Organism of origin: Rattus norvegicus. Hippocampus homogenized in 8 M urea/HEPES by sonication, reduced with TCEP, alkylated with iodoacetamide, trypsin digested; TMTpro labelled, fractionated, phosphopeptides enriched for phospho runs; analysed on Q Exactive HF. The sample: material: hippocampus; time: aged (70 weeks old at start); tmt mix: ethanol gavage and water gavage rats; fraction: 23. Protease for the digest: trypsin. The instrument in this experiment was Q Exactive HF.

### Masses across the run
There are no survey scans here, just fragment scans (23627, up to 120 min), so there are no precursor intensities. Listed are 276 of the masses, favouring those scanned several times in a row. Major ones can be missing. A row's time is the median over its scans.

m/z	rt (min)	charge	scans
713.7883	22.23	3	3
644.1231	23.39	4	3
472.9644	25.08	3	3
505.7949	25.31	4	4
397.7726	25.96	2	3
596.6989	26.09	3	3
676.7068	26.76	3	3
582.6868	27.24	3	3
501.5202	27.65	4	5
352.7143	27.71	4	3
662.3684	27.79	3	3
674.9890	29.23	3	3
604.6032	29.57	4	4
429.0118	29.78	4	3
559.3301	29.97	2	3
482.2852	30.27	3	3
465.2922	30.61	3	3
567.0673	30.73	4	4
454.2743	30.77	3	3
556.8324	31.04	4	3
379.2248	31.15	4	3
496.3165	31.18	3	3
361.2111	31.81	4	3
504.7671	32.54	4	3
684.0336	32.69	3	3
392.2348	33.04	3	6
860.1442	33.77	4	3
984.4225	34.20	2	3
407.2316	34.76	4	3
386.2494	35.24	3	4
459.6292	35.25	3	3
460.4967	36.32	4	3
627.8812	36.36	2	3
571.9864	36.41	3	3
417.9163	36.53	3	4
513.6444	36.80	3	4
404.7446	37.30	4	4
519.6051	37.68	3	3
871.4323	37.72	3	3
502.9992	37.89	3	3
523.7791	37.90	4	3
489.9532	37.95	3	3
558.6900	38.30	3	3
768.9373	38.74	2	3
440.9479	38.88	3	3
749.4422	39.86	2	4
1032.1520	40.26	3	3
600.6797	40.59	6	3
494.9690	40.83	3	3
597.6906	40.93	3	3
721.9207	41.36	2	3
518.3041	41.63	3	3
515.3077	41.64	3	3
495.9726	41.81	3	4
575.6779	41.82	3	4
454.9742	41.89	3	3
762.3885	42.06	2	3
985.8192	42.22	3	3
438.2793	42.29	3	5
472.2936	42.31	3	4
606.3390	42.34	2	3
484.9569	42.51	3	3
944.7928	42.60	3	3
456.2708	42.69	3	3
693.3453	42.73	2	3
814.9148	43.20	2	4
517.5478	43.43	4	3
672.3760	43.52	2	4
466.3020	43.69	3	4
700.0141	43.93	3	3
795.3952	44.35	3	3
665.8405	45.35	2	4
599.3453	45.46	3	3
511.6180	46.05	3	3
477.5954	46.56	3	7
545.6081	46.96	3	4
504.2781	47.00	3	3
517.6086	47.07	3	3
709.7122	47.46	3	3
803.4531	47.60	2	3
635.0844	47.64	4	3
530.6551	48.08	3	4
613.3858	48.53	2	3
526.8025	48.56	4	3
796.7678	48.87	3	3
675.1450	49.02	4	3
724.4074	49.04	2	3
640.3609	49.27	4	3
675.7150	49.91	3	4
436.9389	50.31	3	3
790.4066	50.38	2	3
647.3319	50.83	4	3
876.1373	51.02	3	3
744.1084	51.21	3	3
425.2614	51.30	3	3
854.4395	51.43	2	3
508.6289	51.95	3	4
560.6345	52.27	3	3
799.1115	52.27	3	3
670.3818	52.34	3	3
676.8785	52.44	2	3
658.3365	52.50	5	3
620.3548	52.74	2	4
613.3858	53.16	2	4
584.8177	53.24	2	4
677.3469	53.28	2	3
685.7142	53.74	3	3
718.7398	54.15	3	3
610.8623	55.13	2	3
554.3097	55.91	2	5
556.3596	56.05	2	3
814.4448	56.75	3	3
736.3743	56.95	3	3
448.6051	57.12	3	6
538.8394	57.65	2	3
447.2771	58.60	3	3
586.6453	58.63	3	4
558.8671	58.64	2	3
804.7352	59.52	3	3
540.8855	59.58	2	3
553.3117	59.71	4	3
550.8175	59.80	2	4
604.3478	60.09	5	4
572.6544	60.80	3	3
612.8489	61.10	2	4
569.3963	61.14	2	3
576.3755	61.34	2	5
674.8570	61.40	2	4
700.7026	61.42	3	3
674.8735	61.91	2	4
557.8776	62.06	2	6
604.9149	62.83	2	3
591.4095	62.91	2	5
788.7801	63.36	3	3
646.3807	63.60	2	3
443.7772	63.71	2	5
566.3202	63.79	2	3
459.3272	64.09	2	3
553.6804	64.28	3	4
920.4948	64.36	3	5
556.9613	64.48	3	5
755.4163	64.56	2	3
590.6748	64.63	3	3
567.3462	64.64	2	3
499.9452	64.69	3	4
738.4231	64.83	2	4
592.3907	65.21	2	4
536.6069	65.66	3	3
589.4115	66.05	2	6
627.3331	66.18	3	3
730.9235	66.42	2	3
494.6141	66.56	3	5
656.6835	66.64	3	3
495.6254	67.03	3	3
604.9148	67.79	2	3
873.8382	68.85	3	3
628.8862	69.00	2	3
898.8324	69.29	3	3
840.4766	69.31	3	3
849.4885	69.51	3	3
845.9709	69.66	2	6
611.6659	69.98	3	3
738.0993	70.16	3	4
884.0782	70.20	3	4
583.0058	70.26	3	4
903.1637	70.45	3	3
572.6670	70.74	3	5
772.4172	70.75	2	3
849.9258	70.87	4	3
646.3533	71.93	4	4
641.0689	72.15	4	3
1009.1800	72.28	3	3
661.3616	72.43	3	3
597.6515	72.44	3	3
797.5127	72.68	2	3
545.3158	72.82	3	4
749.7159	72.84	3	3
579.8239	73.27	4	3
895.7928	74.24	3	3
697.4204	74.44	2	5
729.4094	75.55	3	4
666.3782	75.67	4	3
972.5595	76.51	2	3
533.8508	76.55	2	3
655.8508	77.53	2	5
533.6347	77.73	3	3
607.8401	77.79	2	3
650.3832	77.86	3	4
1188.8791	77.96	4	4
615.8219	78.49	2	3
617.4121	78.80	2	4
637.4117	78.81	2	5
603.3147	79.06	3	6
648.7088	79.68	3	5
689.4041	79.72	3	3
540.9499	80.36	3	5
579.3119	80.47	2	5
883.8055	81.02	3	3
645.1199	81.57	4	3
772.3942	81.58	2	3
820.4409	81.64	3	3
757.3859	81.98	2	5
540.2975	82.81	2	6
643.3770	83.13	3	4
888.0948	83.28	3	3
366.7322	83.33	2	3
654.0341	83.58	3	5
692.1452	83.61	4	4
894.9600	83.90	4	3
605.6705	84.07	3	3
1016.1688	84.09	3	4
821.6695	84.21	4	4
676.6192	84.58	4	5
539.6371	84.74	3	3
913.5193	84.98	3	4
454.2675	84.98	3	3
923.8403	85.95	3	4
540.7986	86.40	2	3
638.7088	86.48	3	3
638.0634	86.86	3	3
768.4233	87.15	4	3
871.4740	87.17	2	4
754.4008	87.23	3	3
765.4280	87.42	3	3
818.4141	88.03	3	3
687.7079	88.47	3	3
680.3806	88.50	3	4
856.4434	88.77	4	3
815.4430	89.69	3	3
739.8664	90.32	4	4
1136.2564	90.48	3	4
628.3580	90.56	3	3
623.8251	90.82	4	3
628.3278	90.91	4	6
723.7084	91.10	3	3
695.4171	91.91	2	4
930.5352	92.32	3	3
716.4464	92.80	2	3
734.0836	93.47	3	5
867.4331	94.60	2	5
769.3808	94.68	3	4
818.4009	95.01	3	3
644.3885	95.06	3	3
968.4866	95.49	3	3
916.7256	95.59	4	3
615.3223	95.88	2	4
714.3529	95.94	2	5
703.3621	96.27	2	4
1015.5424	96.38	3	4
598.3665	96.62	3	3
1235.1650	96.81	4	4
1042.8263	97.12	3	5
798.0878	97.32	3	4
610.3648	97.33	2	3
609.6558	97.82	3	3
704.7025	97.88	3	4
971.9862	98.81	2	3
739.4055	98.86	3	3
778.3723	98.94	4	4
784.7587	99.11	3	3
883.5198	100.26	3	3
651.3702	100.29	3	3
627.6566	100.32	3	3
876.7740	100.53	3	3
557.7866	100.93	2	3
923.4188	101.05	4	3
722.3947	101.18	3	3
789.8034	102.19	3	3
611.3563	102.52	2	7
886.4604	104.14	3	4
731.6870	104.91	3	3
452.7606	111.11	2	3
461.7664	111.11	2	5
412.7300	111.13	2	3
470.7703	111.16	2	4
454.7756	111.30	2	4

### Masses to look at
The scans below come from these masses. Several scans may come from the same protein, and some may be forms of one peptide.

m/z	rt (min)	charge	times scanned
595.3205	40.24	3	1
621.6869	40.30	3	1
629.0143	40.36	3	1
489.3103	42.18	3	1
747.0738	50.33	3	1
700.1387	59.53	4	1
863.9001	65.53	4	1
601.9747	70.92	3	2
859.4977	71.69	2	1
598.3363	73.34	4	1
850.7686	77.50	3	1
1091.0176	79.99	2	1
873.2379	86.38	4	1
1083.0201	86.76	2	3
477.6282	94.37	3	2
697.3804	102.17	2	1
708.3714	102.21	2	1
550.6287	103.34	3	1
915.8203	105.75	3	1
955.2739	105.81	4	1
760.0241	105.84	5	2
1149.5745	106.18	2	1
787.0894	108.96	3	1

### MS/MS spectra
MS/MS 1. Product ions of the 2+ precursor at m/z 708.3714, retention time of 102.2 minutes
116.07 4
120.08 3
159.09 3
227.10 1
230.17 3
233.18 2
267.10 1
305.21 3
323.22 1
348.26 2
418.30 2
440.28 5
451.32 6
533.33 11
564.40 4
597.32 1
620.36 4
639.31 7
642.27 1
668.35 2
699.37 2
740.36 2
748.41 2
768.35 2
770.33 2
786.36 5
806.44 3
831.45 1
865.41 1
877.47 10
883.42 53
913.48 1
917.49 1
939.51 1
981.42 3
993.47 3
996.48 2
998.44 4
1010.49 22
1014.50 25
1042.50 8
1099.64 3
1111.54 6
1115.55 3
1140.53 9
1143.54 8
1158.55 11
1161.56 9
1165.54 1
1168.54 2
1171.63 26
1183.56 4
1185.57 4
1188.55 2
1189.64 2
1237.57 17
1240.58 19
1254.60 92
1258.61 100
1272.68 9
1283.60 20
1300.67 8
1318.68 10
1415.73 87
Peptide: [TMTpro]-LDLQLFDEP, carrying a sodium ion in place of a proton (+21.982 Da) at an undetermined site
Confidence: strong, 90%
Peaks accounted for:
- 116.07: y1
- 120.08: imm F
- 227.10: y2-18
- 305.21: cleaved tag
- 418.30: b1
- 533.33: b2
- 642.27: y5
- 699.37: precursor-18^2+
- 770.33: y6
- 865.41: y7-18
- 883.42: y7
- 981.42: y8-17
- 998.44: y8
- 1171.63: b7
- 1272.68: a8
- 1300.67: b8
- 1415.73: precursor

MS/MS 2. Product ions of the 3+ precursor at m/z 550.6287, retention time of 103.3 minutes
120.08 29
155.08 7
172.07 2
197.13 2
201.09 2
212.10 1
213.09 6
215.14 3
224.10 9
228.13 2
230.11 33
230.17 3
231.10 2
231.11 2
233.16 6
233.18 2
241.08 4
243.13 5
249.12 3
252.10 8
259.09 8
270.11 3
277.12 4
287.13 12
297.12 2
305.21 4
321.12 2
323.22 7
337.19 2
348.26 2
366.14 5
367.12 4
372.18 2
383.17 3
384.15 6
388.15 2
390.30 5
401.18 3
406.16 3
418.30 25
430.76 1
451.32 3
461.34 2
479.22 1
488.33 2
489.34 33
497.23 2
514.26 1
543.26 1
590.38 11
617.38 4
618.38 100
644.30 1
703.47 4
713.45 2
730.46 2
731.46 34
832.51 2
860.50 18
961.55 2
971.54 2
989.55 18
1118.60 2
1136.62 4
Peptide: [TMTpro]-LAELEEFINGPN
Confidence: very strong, 99%
Peaks accounted for:
- 120.08: imm F
- 155.08: GP internal
- 172.07: NG internal
- 201.09: AE internal
- 212.10: y2-18
- 213.09: y2-17
- 215.14: EL-28 internal
- 228.13: IN internal
- 230.11: y2
- 231.10: EE-28 internal
- 241.08: EE-18 internal
- 243.13: EL internal
- 249.12: EF-28 internal
- 259.09: EE internal
- 270.11: y3-17
- 277.12: EF internal
- 287.13: y3
- 305.21: cleaved tag
- 372.18: ELE internal
- 383.17: y4-18
- 384.15: y4-17
- 388.15: EEF-18 internal
- 390.30: a1
- 401.18: y4
- 406.16: EEF internal
- 418.30: b1
- 461.34: a2
- 489.34: b2
- 497.23: y5-17
- 514.26: y5
- 590.38: a3
- 618.38: b3
- 644.30: y6-17
- 703.47: a4
- 713.45: b4-18
- 731.46: b4
- 832.51: a5
- 860.50: b5
- 961.55: a6
- 971.54: b6-18
- 989.55: b6
- 1118.60: b7-18
- 1136.62: b7

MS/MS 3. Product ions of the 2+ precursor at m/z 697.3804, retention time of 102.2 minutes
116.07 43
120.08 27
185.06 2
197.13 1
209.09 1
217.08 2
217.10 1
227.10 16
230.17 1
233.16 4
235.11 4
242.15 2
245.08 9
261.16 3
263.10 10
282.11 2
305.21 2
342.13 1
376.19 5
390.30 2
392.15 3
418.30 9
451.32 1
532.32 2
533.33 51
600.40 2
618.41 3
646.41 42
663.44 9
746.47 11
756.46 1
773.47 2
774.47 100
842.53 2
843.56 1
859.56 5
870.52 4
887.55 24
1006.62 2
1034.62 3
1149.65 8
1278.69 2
Relative to scan 1, the neutral mass is about 21.98 Da lighter. Shared peaks include that scan's b1, b2 and y1. Shifted by that mass: that scan's b7 to 1149.65, b8 to 1278.69.
Peptide: [TMTpro]-LDLQLFDEP
Confidence: very strong, 99%
Peaks accounted for:
- 116.07: y1
- 120.08: imm F
- 217.08: DE-28 internal
- 227.10: y2-18
- 233.16: LF-28 internal
- 235.11: FD-28 internal
- 242.15: LQ internal
- 245.08: DE internal
- 261.16: LF internal
- 263.10: FD internal
- 305.21: cleaved tag
- 342.13: y3-18
- 376.19: LFD internal
- 390.30: a1
- 392.15: FDE internal
- 418.30: b1
- 533.33: b2
- 618.41: a3
- 646.41: b3
- 746.47: a4
- 756.46: b4-18
- 774.47: b4
- 859.56: a5
- 870.52: b5-17
- 887.55: b5
- 1006.62: a6
- 1034.62: b6
- 1149.65: b7
- 1278.69: b8

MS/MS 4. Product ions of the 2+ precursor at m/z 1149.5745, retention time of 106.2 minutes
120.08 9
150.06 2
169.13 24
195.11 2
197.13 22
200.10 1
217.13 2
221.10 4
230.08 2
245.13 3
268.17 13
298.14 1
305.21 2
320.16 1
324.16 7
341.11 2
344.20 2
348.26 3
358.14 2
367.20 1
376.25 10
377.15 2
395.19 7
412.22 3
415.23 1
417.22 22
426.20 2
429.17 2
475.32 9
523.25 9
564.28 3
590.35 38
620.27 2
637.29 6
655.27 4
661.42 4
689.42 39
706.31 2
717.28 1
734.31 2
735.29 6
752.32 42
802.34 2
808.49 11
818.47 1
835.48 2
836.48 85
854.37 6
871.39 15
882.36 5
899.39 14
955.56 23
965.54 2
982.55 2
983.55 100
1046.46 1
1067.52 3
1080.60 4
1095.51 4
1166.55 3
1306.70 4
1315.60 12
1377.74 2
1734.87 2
Peptide: [TMTpro]-AVDVFFPPEAQNDFPVAM
Confidence: very strong, 99%
Peaks accounted for:
- 120.08: imm F
- 150.06: y1
- 169.13: PV-28 internal
- 195.11: PP internal
- 197.13: PV internal
- 200.10: AQ internal
- 217.13: FP-28 internal
- 221.10: y2
- 230.08: ND internal
- 245.13: FP internal
- 268.17: PVA internal
- 298.14: PEA internal
- 305.21: cleaved tag
- 320.16: y3
- 324.16: PPE internal
- 344.20: FPV internal
- 348.26: a1
- 358.14: QND internal
- 376.25: b1
- 377.15: NDF internal
- 395.19: PPEA internal
- 415.23: FPVA internal
- 417.22: y4
- 426.20: PEAQ internal
- 429.17: AQND internal
- 475.32: b2
- 523.25: PPEAQ internal
- 564.28: y5
- 590.35: b3
- 637.29: PPEAQN internal
- 655.27: PEAQND internal
- 661.42: a4
- 689.42: b4
- 808.49: a5
- 818.47: b5-18
- 836.48: b5
- 955.56: a6
- 965.54: b6-18
- 983.55: b6
- 1080.60: b7
- 1306.70: b9
- 1315.60: y12
- 1377.74: b10
- 1734.87: b13

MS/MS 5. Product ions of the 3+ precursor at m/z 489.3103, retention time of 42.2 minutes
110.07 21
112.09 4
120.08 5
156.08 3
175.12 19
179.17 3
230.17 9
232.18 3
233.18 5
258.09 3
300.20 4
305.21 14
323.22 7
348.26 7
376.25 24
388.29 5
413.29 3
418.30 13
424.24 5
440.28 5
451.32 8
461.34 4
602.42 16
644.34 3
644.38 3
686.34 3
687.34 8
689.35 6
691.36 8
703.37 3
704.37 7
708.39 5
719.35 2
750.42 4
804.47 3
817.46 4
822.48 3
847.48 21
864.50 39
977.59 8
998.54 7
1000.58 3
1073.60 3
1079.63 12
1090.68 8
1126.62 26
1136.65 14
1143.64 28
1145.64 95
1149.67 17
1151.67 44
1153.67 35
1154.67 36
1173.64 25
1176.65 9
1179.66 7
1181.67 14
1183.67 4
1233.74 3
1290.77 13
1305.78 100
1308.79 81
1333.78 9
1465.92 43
Peptide: [TMTpro]-ALIPC[Carbamidomethyl]K[TMTpro]R
Confidence: strong, 95%
Peaks accounted for:
- 112.09: imm R-17
- 175.12: y1
- 305.21: cleaved tag
- 348.26: a1
- 376.25: b1
- 424.24: y4-17^2+
- 461.34: a2
- 602.42: b3
- 750.42: y3-17
- 847.48: y4-17
- 864.50: y4
- 977.59: y5
- 1090.68: y6
- 1465.92: precursor

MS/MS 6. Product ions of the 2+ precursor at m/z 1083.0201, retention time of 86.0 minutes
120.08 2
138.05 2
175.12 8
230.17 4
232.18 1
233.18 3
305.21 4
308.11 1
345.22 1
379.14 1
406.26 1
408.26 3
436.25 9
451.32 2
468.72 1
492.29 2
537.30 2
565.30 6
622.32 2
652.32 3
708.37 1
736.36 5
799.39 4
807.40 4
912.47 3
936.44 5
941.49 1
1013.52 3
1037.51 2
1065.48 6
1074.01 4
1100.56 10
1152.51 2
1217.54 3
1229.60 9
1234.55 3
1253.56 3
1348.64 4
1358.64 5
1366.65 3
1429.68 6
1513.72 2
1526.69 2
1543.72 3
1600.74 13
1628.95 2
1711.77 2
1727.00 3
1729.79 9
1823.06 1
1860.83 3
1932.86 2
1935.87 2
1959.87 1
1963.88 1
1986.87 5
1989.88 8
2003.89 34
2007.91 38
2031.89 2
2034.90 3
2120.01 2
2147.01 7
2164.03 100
Peptide: [TMTpro]-MEGNAEESTLFC[Carbamidomethyl]FAVR
Confidence: very strong, 99%
Peaks accounted for:
- 120.08: imm F
- 175.12: y1
- 305.21: cleaved tag
- 345.22: y3
- 379.14: C[Carbamidomethyl]FA internal
- 408.26: a1
- 436.25: b1
- 492.29: y4
- 537.30: a2
- 565.30: b2
- 622.32: b3
- 652.32: y5
- 708.37: a4
- 736.36: b4
- 799.39: y6
- 807.40: b5
- 912.47: y7
- 936.44: b6
- 1013.52: y8
- 1065.48: b7
- 1074.01: precursor-18^2+
- 1100.56: y9
- 1152.51: b8
- 1229.60: y10
- 1253.56: b9
- 1348.64: b10-18
- 1358.64: y11
- 1366.65: b10
- 1429.68: y12
- 1513.72: b11
- 1526.69: y13-17
- 1543.72: y13
- 1600.74: y14
- 1711.77: y15-18
- 1729.79: y15

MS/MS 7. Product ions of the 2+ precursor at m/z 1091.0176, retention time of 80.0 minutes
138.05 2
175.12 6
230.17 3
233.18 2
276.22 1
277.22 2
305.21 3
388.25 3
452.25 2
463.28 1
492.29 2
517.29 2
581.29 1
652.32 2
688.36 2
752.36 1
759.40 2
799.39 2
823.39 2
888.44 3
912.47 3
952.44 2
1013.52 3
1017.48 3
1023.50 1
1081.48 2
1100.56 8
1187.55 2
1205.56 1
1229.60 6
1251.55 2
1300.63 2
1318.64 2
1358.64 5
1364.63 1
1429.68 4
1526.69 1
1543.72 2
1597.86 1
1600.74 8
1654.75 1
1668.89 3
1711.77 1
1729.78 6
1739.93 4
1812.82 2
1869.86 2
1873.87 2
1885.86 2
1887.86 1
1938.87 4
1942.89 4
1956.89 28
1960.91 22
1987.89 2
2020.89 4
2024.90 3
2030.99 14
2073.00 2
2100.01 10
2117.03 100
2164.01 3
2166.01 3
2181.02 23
Against scan 6, this peptide measures about 15.99 Da heavier. Recurring here: that scan's y8, y9, y10, y11, y12, y13, y14 and y15. Shifted by that mass: that scan's b1 to 452.25, b2 to 581.29, b4 to 752.36, b5 to 823.39, b6 to 952.44.
Peptide: [TMTpro]-M[Oxidation]EGNAEESTLFC[Carbamidomethyl]FAVR
Confidence: very strong, 99%
Peaks accounted for:
- 175.12: y1
- 305.21: cleaved tag
- 452.25: b1
- 492.29: y4
- 517.29: b2-64
- 581.29: b2
- 652.32: y5
- 688.36: b4-64
- 752.36: b4
- 759.40: b5-64
- 799.39: y6
- 823.39: b5
- 888.44: b6-64
- 912.47: y7
- 952.44: b6
- 1013.52: y8
- 1017.48: b7-64
- 1081.48: b7
- 1100.56: y9
- 1205.56: b9-64
- 1229.60: y10
- 1251.55: b9-18
- 1318.64: b10-64
- 1358.64: y11
- 1364.63: b10-18
- 1429.68: y12
- 1526.69: y13-17
- 1543.72: y13
- 1600.74: y14
- 1711.77: y15-18
- 1729.78: y15
- 2181.02: precursor

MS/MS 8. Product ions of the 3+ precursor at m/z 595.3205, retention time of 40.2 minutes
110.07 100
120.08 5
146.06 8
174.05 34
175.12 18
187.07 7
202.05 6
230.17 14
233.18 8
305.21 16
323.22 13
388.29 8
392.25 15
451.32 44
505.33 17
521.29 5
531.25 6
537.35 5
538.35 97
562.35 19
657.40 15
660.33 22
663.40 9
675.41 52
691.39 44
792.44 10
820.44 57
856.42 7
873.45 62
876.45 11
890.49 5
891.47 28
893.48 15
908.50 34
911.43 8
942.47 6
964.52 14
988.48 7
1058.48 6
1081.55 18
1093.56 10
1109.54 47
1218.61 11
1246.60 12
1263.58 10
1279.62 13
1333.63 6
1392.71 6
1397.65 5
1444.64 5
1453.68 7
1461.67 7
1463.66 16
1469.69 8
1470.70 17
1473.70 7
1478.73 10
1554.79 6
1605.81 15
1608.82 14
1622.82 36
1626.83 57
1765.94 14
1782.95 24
Peptide: [TMTpro]-SLGEEAW[Dioxidation]HSK[TMTpro]
Confidence: strong, 90%
Peaks accounted for:
- 110.07: imm H
- 187.07: GE internal
- 305.21: cleaved tag
- 392.25: b1
- 451.32: y1
- 505.33: b2
- 538.35: y2
- 562.35: b3
- 657.40: y3-18
- 663.40: a4
- 675.41: y3
- 691.39: b4
- 792.44: a5
- 820.44: b5
- 876.45: y4-17
- 891.47: b6
- 893.48: y4
- 964.52: y5
- 1081.55: a7
- 1093.56: y6
- 1109.54: b7
- 1218.61: a8
- 1246.60: b8
- 1279.62: y8
- 1333.63: b9
- 1392.71: y9

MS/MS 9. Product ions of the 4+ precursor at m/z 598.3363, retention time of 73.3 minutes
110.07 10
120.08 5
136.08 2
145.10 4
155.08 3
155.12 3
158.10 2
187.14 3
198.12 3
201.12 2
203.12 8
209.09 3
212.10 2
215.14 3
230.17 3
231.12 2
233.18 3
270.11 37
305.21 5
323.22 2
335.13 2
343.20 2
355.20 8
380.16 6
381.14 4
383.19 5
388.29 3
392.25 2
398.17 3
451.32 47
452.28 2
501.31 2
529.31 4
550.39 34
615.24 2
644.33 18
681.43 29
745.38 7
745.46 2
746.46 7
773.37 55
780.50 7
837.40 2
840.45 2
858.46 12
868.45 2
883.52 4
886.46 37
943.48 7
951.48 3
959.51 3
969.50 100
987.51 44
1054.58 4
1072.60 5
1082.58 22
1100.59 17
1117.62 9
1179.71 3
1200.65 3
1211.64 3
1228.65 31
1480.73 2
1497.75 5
Peptide: [TMTpro]-SHDEITIQPGDIVMVK[TMTpro]
Confidence: very strong, 99%
Peaks accounted for:
- 110.07: imm H
- 155.08: PG internal
- 187.14: IT-28 internal
- 203.12: VM-28 internal
- 215.14: IT internal
- 231.12: VM internal
- 270.11: PGD internal
- 305.21: cleaved tag
- 343.20: TIQ internal
- 383.19: PGDI internal
- 392.25: b1
- 398.17: QPGD internal
- 451.32: y1
- 501.31: a2
- 529.31: b2
- 550.39: y2
- 644.33: b3
- 681.43: y3
- 745.38: a4
- 773.37: b4
- 780.50: y4
- 858.46: a5
- 868.45: b5-18
- 886.46: b5
- 959.51: a6
- 969.50: b6-18
- 987.51: b6
- 1072.60: a7
- 1082.58: b7-18
- 1100.59: b7
- 1200.65: a8
- 1228.65: b8
- 1480.73: b11-17
- 1497.75: b11

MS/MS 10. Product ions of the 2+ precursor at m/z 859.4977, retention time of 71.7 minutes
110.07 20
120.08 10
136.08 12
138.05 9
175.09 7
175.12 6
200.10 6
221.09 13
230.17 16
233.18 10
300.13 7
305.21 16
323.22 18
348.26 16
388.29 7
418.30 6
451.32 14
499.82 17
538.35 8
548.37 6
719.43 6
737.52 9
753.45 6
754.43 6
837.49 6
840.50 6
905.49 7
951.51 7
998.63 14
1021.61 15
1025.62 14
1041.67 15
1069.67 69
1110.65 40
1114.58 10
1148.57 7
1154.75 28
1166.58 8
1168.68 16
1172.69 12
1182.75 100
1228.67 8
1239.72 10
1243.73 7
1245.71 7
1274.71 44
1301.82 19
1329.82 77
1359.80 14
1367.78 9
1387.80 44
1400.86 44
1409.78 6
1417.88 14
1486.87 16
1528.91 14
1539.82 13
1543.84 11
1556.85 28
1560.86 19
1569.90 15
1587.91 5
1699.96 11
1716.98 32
Peptide: [TMTpro]-K[TMTpro]FNALFAQGN
Confidence: very strong, 99%
Peaks accounted for:
- 120.08: imm F
- 300.13: y3-18
- 305.21: cleaved tag
- 737.52: b1
- 998.63: b3
- 1041.67: a4
- 1069.67: b4
- 1154.75: a5
- 1182.75: b5
- 1301.82: a6
- 1329.82: b6
- 1400.86: b7
- 1528.91: b8

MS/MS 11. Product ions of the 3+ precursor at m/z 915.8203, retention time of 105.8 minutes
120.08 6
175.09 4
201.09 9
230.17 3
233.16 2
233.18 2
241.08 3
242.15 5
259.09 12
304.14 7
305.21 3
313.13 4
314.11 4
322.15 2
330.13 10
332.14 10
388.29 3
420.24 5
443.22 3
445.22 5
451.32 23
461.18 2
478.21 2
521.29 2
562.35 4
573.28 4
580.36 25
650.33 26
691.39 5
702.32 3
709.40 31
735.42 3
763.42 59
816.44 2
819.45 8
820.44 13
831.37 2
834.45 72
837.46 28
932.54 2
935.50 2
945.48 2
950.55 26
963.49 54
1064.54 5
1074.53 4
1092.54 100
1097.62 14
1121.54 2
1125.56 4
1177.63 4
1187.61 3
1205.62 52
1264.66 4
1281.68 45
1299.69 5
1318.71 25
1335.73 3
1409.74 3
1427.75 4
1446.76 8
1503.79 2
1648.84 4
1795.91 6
Peptide: [TMTpro]-DTELAEELLQW[Oxidation]FLQEEK[TMTpro]
Confidence: strong, 90%
Peaks accounted for:
- 120.08: imm F
- 201.09: AE internal
- 241.08: EE-18 internal
- 242.15: LQ internal
- 259.09: EE internal
- 305.21: cleaved tag
- 420.24: b1
- 451.32: y1
- 478.21: QW[Oxidation]F internal
- 521.29: b2
- 562.35: y2-18
- 580.36: y2
- 650.33: b3
- 691.39: y3-18
- 709.40: y3
- 735.42: a4
- 763.42: b4
- 816.44: b5-18
- 819.45: y4-18
- 820.44: y4-17
- 834.45: b5
- 837.46: y4
- 932.54: y5-18
- 935.50: a6
- 945.48: b6-18
- 950.55: y5
- 963.49: b6
- 1064.54: a7
- 1074.53: b7-18
- 1092.54: b7
- 1097.62: y6
- 1177.63: a8
- 1187.61: b8-18
- 1205.62: b8
- 1281.68: y7-18
- 1299.69: y7
- 1318.71: b9
- 1409.74: y8-18
- 1427.75: y8
- 1446.76: b10
- 1648.84: b11
- 1795.91: b12

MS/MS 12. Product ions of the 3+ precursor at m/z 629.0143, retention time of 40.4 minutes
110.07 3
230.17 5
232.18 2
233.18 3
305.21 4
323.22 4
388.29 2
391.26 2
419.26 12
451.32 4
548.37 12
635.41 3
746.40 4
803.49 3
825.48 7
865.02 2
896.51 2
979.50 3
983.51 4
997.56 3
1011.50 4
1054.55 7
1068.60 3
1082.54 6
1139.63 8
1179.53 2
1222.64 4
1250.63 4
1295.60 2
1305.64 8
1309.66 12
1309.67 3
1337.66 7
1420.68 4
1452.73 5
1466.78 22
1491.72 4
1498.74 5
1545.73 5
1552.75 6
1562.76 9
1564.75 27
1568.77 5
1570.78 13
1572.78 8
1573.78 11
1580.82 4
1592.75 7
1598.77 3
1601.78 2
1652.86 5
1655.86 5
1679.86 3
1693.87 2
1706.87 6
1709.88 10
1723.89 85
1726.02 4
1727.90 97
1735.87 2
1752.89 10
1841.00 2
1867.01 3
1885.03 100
Peptide: unidentified

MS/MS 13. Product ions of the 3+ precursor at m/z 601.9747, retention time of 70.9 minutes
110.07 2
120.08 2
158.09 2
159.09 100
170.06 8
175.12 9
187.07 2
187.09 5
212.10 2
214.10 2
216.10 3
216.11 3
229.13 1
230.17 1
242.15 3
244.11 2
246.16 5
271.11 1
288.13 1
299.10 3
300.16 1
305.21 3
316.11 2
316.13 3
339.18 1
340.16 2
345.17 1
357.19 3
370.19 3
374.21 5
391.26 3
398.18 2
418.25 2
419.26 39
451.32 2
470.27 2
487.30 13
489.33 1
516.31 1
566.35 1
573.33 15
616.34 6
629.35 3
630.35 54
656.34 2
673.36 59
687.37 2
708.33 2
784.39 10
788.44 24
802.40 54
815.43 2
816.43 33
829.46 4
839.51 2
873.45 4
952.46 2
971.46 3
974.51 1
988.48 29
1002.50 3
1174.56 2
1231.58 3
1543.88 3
Peptide: [TMTpro]-NPGGWWEGELQAR
Confidence: very strong, 99%
Peaks accounted for:
- 158.09: y1-17
- 159.09: imm W
- 175.12: y1
- 187.07: EG internal
- 212.10: PGG internal
- 216.11: GW-28 internal
- 229.13: y2-17
- 242.15: LQ internal
- 244.11: GW internal
- 246.16: y2
- 288.13: WE-28 internal
- 300.16: GEL internal
- 305.21: cleaved tag
- 316.11: EGE internal
- 316.13: WE internal
- 357.19: y3-17
- 374.21: y3
- 391.26: a1
- 398.18: PGGW internal
- 419.26: b1
- 470.27: y4-17
- 487.30: y4
- 516.31: b2
- 573.33: b3
- 616.34: y5
- 630.35: b4
- 656.34: y6-17
- 673.36: y6
- 784.39: y7-18
- 788.44: a5
- 802.40: y7
- 816.43: b5
- 971.46: y8-17
- 988.48: y8
- 1174.56: y9
- 1231.58: y10

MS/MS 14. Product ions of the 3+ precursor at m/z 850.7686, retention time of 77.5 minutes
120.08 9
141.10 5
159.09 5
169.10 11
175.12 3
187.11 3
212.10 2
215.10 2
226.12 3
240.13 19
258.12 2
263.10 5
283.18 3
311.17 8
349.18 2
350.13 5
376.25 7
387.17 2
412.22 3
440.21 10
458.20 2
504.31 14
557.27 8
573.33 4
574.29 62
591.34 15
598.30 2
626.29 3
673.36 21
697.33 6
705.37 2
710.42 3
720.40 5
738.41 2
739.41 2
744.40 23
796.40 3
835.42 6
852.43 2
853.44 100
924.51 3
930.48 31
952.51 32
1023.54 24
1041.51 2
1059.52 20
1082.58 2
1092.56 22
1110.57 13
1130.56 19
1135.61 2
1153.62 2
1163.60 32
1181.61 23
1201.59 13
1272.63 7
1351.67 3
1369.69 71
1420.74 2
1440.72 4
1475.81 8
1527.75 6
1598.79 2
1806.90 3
Peptide: [TMTpro]-AQSFDVASAPAAAEWAVPQSSR
Confidence: very strong, 99%
Peaks accounted for:
- 120.08: imm F
- 141.10: AP-28 internal
- 159.09: imm W
- 169.10: AP internal
- 175.12: y1
- 187.11: DV-28 internal
- 215.10: DV internal
- 226.12: PQ internal
- 240.13: APA internal
- 258.12: WA internal
- 263.10: FD internal
- 311.17: APAA internal
- 349.18: y3
- 350.13: SFD internal
- 376.25: b1
- 387.17: AEW internal
- 412.22: VPQS internal
- 440.21: PAAAE internal
- 458.20: AAEW internal
- 504.31: b2
- 557.27: y5-17
- 573.33: b3-18
- 574.29: y5
- 591.34: b3
- 626.29: PAAAEW internal
- 673.36: y6
- 710.42: a4
- 720.40: b4-18
- 738.41: b4
- 744.40: y7
- 835.42: b5-18
- 853.44: b5
- 924.51: a6
- 930.48: y8
- 952.51: b6
- 1023.54: b7
- 1041.51: y9-18
- 1059.52: y9
- 1082.58: a8
- 1092.56: b8-18
- 1110.57: b8
- 1130.56: y10
- 1153.62: a9
- 1163.60: b9-18
- 1181.61: b9
- 1201.59: y11
- 1272.63: y12
- 1351.67: y13-18
- 1369.69: y13
- 1420.74: b12
- 1440.72: y14
- 1527.75: y15
- 1598.79: y16
- 1806.90: b15

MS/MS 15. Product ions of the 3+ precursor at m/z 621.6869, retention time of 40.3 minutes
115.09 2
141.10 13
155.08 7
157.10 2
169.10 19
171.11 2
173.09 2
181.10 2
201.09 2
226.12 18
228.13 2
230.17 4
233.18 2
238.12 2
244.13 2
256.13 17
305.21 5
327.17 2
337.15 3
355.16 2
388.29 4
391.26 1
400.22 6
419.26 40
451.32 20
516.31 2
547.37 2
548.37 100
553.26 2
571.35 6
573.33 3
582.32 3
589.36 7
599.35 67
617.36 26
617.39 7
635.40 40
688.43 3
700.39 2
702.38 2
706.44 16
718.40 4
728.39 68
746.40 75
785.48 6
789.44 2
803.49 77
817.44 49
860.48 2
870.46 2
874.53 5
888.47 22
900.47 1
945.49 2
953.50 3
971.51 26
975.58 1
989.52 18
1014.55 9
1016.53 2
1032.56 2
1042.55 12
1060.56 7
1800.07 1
Peptide: [TMTpro]-NPTEAATAPASPK[TMTpro]
Confidence: very strong, 99%
Peaks accounted for:
- 141.10: AP-28 internal
- 155.08: AT-18 internal
- 169.10: AP internal
- 173.09: AT internal
- 201.09: EA internal
- 226.12: AAT-18 internal
- 238.12: PAS-18 internal
- 244.13: AAT internal
- 256.13: PAS internal
- 305.21: cleaved tag
- 327.17: APAS internal
- 391.26: a1
- 419.26: b1
- 451.32: y1
- 516.31: b2
- 548.37: y2
- 589.36: a3
- 599.35: b3-18
- 617.36: b3
- 617.39: y3-18
- 635.40: y3
- 688.43: y4-18
- 706.44: y4
- 718.40: a4
- 728.39: b4-18
- 746.40: b4
- 785.48: y5-18
- 789.44: a5
- 803.49: y5
- 817.44: b5
- 860.48: a6
- 870.46: b6-18
- 874.53: y6
- 888.47: b6
- 971.51: b7-18
- 975.58: y7
- 989.52: b7
- 1032.56: a8
- 1042.55: b8-18
- 1060.56: b8

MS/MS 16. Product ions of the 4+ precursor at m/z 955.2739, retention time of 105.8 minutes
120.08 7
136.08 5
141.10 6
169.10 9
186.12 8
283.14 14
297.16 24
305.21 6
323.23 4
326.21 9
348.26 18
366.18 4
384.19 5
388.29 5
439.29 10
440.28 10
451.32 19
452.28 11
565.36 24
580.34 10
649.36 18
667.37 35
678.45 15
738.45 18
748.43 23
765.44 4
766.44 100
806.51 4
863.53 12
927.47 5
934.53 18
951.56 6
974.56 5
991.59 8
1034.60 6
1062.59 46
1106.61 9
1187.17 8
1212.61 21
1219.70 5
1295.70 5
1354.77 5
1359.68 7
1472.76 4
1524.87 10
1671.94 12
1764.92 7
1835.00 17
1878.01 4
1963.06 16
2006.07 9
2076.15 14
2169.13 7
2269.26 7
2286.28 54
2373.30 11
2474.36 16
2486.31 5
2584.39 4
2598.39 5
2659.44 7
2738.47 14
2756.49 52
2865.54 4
Peptide: no peptide assigned

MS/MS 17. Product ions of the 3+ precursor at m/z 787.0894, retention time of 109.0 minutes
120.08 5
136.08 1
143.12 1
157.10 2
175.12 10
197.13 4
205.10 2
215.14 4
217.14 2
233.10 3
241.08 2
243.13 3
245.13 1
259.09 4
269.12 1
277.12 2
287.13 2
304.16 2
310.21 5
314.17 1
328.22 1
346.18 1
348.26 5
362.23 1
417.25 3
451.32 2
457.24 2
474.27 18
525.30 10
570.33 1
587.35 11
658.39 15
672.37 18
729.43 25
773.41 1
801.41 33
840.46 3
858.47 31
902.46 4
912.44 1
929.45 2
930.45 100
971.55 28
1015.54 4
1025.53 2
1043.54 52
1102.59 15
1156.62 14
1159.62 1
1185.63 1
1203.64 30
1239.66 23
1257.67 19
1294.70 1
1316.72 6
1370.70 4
Peptide: [TMTpro]-GYFEELITMLEAALGLER
Confidence: very strong, 99%
Peaks accounted for:
- 120.08: imm F
- 136.08: imm Y
- 175.12: y1
- 197.13: IT-18 internal
- 205.10: TM-28 internal
- 215.14: IT internal
- 217.14: ML-28 internal
- 233.10: TM internal
- 241.08: EE-18 internal
- 243.13: EL internal
- 245.13: ML internal
- 259.09: EE internal
- 277.12: FE internal
- 287.13: y2-17
- 304.16: y2
- 310.21: LIT-18 internal
- 314.17: LEA internal
- 328.22: LIT internal
- 346.18: ITM internal
- 362.23: b1
- 417.25: y3
- 457.24: y4-17
- 474.27: y4
- 525.30: b2
- 570.33: y5-17
- 587.35: y5
- 658.39: y6
- 672.37: b3
- 729.43: y7
- 773.41: a4
- 801.41: b4
- 840.46: y8-18
- 858.47: y8
- 902.46: a5
- 912.44: b5-18
- 930.45: b5
- 971.55: y9
- 1015.54: a6
- 1025.53: b6-18
- 1043.54: b6
- 1102.59: y10
- 1156.62: b7
- 1185.63: y11-18
- 1203.64: y11
- 1239.66: b8-18
- 1257.67: b8
- 1316.72: y12
- 1370.70: b9-18

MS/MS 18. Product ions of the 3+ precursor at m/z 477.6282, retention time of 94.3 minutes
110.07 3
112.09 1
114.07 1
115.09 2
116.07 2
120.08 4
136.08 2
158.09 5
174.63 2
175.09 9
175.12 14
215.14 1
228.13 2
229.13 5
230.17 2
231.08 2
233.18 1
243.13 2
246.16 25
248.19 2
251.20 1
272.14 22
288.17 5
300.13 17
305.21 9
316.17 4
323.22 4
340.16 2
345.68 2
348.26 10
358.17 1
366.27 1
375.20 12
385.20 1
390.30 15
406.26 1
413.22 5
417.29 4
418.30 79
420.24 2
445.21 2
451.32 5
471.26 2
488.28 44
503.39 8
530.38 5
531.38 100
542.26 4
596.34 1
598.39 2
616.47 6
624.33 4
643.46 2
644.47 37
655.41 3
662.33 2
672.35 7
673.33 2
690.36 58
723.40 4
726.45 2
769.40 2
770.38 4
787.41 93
Peptide: [TMTpro]-LLLPW[Oxidation]LEAR
Confidence: strong, 90%
Peaks accounted for:
- 112.09: imm R-17
- 158.09: y1-17
- 175.12: y1
- 215.14: LE-28 internal
- 229.13: y2-17
- 243.13: LE internal
- 246.16: y2
- 272.14: PW[Oxidation]-28 internal
- 288.17: W[Oxidation]L-28 internal
- 300.13: PW[Oxidation] internal
- 305.21: cleaved tag
- 316.17: W[Oxidation]L internal
- 345.68: y5^2+
- 358.17: y3-17
- 375.20: y3
- 385.20: y6-18^2+
- 390.30: a1
- 413.22: LPW[Oxidation] internal
- 418.30: b1
- 445.21: W[Oxidation]LE internal
- 471.26: y4-17
- 488.28: y4
- 503.39: a2
- 531.38: b2
- 542.26: PW[Oxidation]LE internal
- 616.47: a3
- 644.47: b3
- 672.35: y5-18
- 673.33: y5-17
- 690.36: y5
- 769.40: y6-18
- 770.38: y6-17
- 787.41: y6

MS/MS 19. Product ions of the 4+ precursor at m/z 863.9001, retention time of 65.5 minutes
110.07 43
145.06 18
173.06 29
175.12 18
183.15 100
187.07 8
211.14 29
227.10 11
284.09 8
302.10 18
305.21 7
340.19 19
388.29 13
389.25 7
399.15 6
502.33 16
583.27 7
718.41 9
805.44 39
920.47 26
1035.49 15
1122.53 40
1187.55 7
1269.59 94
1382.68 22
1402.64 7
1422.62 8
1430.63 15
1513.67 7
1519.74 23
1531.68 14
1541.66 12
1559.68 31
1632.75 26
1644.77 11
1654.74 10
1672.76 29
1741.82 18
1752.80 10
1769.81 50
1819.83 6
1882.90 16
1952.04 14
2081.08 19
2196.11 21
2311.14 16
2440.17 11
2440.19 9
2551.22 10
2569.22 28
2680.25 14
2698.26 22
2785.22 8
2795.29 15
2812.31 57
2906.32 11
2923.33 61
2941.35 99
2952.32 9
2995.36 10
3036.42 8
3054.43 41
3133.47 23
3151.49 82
Peptide: DGEPIENEEEDDEK[TMTpro]HIFSDDSSELTIR
Confidence: very strong, 99%
Peaks accounted for:
- 110.07: imm H
- 145.06: a2
- 173.06: b2
- 175.12: y1
- 183.15: PI-28 internal
- 187.07: GE internal
- 211.14: PI internal
- 227.10: EP internal
- 284.09: b3-18
- 302.10: b3
- 305.21: cleaved tag
- 340.19: EPI internal
- 389.25: y3
- 399.15: b4
- 502.33: y4
- 583.27: PIENE internal
- 718.41: y6
- 805.44: y7
- 920.47: y8
- 1035.49: y9
- 1122.53: y10
- 1269.59: y11
- 1382.68: y12
- 1519.74: y13
- 1952.04: y14
- 2081.08: y15
- 2196.11: y16
- 2311.14: y17
- 2440.17: y18
- 2551.22: y19-18
- 2569.22: y19
- 2680.25: y20-18
- 2698.26: y20
- 2795.29: y21-17
- 2812.31: y21
- 2923.33: y22-18
- 2941.35: y22
- 3036.42: y23-18
- 3054.43: y23
- 3133.47: y24-18
- 3151.49: y24

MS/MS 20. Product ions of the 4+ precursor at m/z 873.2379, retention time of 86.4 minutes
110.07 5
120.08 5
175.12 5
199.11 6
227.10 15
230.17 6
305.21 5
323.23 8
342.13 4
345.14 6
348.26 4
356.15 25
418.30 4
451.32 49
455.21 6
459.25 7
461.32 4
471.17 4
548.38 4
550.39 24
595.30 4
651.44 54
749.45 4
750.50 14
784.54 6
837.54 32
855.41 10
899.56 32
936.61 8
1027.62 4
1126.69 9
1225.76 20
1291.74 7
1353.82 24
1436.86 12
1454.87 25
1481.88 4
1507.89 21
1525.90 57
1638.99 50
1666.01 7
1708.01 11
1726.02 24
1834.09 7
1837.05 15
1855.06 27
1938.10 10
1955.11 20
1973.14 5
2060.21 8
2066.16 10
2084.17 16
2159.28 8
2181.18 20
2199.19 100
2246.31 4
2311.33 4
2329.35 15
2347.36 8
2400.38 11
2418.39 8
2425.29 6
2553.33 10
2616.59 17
Peptide: [TMTpro]-RPLIDQVVQTALSETQDPEEVSVTVK[TMTpro]
Confidence: very strong, 99%
Peaks accounted for:
- 199.11: PE-28 internal
- 227.10: PE internal
- 305.21: cleaved tag
- 342.13: DPE internal
- 345.14: TQD internal
- 356.15: PEE internal
- 451.32: y1
- 455.21: PEEV internal
- 461.32: b1
- 471.17: DPEE internal
- 550.39: y2
- 651.44: y3
- 750.50: y4
- 784.54: b4
- 837.54: y5
- 899.56: b5
- 936.61: y6
- 1027.62: b6
- 1126.69: b7
- 1225.76: b8
- 1291.74: y9
- 1353.82: b9
- 1436.86: b10-18
- 1454.87: b10
- 1507.89: b11-18
- 1525.90: b11
- 1638.99: b12
- 1708.01: b13-18
- 1726.02: b13
- 1837.05: b14-18
- 1855.06: b14
- 1938.10: b15-18
- 2066.16: b16-18
- 2084.17: b16
- 2181.18: b17-18
- 2199.19: b17
- 2425.29: b19

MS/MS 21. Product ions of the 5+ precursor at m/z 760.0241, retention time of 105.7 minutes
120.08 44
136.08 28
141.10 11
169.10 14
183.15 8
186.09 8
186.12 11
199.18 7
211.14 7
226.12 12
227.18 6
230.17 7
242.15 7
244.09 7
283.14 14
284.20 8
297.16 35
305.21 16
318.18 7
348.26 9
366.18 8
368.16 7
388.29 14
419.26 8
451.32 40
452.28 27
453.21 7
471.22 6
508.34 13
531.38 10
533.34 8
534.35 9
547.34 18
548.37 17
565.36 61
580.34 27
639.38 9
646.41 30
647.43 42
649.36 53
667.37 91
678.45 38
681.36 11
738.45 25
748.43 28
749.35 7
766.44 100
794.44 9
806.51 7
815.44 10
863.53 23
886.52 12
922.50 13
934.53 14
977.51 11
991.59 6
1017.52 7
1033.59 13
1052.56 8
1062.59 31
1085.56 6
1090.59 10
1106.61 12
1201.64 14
Peptide: [TMTpro]-FQSVPAQPGQTSPLLQYFGILLDQGQLNK[TMTpro]
Confidence: strong, 90%
Peaks accounted for:
- 120.08: imm F
- 136.08: imm Y
- 141.10: PA-28 internal
- 169.10: PA internal
- 183.15: PL-28 internal
- 186.09: GQ internal
- 199.18: LL-28 internal
- 211.14: PL internal
- 226.12: QP internal
- 227.18: LL internal
- 242.15: LQ internal
- 244.09: DQ internal
- 283.14: QPG internal
- 284.20: GIL internal
- 297.16: PAQ internal
- 305.21: cleaved tag
- 318.18: FGI internal
- 368.16: YFG internal
- 451.32: y1
- 452.28: b1
- 471.22: PGQTS internal
- 565.36: y2
- 580.34: b2
- 639.38: a3
- 649.36: b3-18
- 667.37: b3
- 678.45: y3
- 738.45: a4
- 748.43: b4-18
- 766.44: b4
- 806.51: y4
- 863.53: y5
- 934.53: b6
- 991.59: y6
- 1062.59: b7
- 1106.61: y7

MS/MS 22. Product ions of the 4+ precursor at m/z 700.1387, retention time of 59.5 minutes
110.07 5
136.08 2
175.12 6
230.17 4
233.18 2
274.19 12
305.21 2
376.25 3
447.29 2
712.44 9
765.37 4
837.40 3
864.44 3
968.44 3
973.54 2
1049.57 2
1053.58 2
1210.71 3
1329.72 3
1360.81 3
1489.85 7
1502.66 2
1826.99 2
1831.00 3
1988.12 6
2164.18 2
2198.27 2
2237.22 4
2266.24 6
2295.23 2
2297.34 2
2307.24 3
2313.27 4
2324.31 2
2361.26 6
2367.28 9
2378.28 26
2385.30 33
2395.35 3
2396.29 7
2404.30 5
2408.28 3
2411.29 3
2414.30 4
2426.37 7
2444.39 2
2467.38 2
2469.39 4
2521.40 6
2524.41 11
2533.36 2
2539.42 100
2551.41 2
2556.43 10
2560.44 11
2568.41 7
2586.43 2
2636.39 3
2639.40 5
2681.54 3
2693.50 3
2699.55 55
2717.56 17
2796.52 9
Peptide: [TMTpro]-AAFS[Phospho]K[TMTpro]DESK[TMTpro]EPIVEVR
Confidence: strong, 95%
Peaks accounted for:
- 175.12: y1
- 274.19: y2
- 305.21: cleaved tag
- 376.25: b1
- 447.29: b2
- 712.44: y6
- 1210.71: b6-98
- 1360.81: y9
- 1489.85: y10
- 1988.12: b10-98
- 2198.27: b12-98
- 2297.34: b13-98
- 2324.31: y15-98
- 2378.28: b13-17
- 2426.37: b14-98

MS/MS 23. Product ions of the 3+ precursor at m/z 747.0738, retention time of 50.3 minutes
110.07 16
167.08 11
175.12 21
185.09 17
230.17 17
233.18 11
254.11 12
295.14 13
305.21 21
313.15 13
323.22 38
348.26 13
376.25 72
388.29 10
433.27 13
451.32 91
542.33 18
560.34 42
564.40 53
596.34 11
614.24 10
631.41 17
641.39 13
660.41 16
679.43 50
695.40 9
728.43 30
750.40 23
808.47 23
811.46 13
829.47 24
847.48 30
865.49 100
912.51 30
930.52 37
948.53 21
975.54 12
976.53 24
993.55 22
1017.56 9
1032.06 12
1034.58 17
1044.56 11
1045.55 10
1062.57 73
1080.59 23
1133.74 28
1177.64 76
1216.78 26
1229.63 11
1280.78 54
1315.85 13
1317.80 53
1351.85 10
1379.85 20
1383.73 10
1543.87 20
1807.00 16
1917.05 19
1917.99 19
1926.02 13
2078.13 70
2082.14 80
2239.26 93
Peptide: [TMTpro]-APSVSTTNPSQGEDLK[TMTpro]
Confidence: very strong, 99%
Peaks accounted for:
- 167.08: PS-18 internal
- 185.09: PS internal
- 295.14: TNP-18 internal
- 305.21: cleaved tag
- 313.15: TNP internal
- 348.26: a1
- 376.25: b1
- 451.32: y1
- 542.33: b3-18
- 560.34: b3
- 564.40: y2
- 614.24: PSQGED internal
- 641.39: b4-18
- 679.43: y3
- 728.43: b5-18
- 808.47: y4
- 829.47: b6-18
- 847.48: b6
- 865.49: y5
- 930.52: b7-18
- 948.53: b7
- 975.54: y6-18
- 976.53: y6-17
- 993.55: y6
- 1034.58: a8
- 1044.56: b8-18
- 1045.55: b8-17
- 1062.57: b8
- 1080.59: y7
- 1177.64: y8
- 1229.63: b10-17

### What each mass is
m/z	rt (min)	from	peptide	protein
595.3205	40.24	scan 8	[TMTpro]-SLGEEAW[Dioxidation]HSK[TMTpro]	Ncam1
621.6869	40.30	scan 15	[TMTpro]-NPTEAATAPASPK[TMTpro]	Ncam1
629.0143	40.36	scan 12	unassigned	-
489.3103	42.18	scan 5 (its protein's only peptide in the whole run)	[TMTpro]-ALIPC[Carbamidomethyl]K[TMTpro]R	Epdr1 (rests on one peptide)
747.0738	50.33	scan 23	[TMTpro]-APSVSTTNPSQGEDLK[TMTpro]	Ncam1
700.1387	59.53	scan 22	[TMTpro]-AAFS[Phospho]K[TMTpro]DESK[TMTpro]EPIVEVR	Ncam1
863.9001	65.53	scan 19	DGEPIENEEEDDEK[TMTpro]HIFSDDSSELTIR	Ncam1
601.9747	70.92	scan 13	[TMTpro]-NPGGWWEGELQAR	Itsn1
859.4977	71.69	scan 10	[TMTpro]-K[TMTpro]FNALFAQGN	Cltc
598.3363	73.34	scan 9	[TMTpro]-SHDEITIQPGDIVMVK[TMTpro]	a variant or close relative of Itsn1
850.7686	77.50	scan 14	[TMTpro]-AQSFDVASAPAAAEWAVPQSSR	Itsn1
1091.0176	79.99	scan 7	[TMTpro]-M[Oxidation]EGNAEESTLFC[Carbamidomethyl]FAVR	Cltc
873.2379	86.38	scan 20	[TMTpro]-RPLIDQVVQTALSETQDPEEVSVTVK[TMTpro]	Cltc
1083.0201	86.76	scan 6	[TMTpro]-MEGNAEESTLFC[Carbamidomethyl]FAVR	Cltc
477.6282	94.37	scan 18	[TMTpro]-LLLPW[Oxidation]LEAR	Cltc
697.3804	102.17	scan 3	[TMTpro]-LDLQLFDEP	Itsn1
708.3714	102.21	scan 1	[TMTpro]-LDLQLFDEP, carrying a sodium ion in place of a proton (+21.982 Da) at an undetermined site	Itsn1
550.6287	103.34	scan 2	[TMTpro]-LAELEEFINGPN	Cltc
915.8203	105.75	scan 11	[TMTpro]-DTELAEELLQW[Oxidation]FLQEEK[TMTpro]	Cltc
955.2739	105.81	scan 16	unassigned	-
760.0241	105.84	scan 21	[TMTpro]-FQSVPAQPGQTSPLLQYFGILLDQGQLNK[TMTpro]	Cltc
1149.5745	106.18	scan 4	[TMTpro]-AVDVFFPPEAQNDFPVAM	Cltc
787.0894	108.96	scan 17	[TMTpro]-GYFEELITMLEAALGLER	Cltc

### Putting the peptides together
- Scans 1, 3, 9, 13 and 14: 4 peptides of Intersectin-1 (Itsn1, Q9WVE9) or of its close relatives.
- Scans 2, 4, 6, 7, 10, 11, 17, 18, 20 and 21: 9 peptides of Clathrin heavy chain 1 (Cltc, P11442). These scans cover residues 206-221, 247-264, 367-376, 401-429, 857-865, 968-993, 1183-1194, 1294-1311 and 1546-1562 of its 1675 residues.
- Scans 8, 15, 19, 22 and 23: 5 peptides of Neural cell adhesion molecule 1 (Ncam1, A0A8I6ACD2). These scans cover residues 250-276, 540-549, 767-782, 996-1008 and 1011-1026 of its 1119 residues.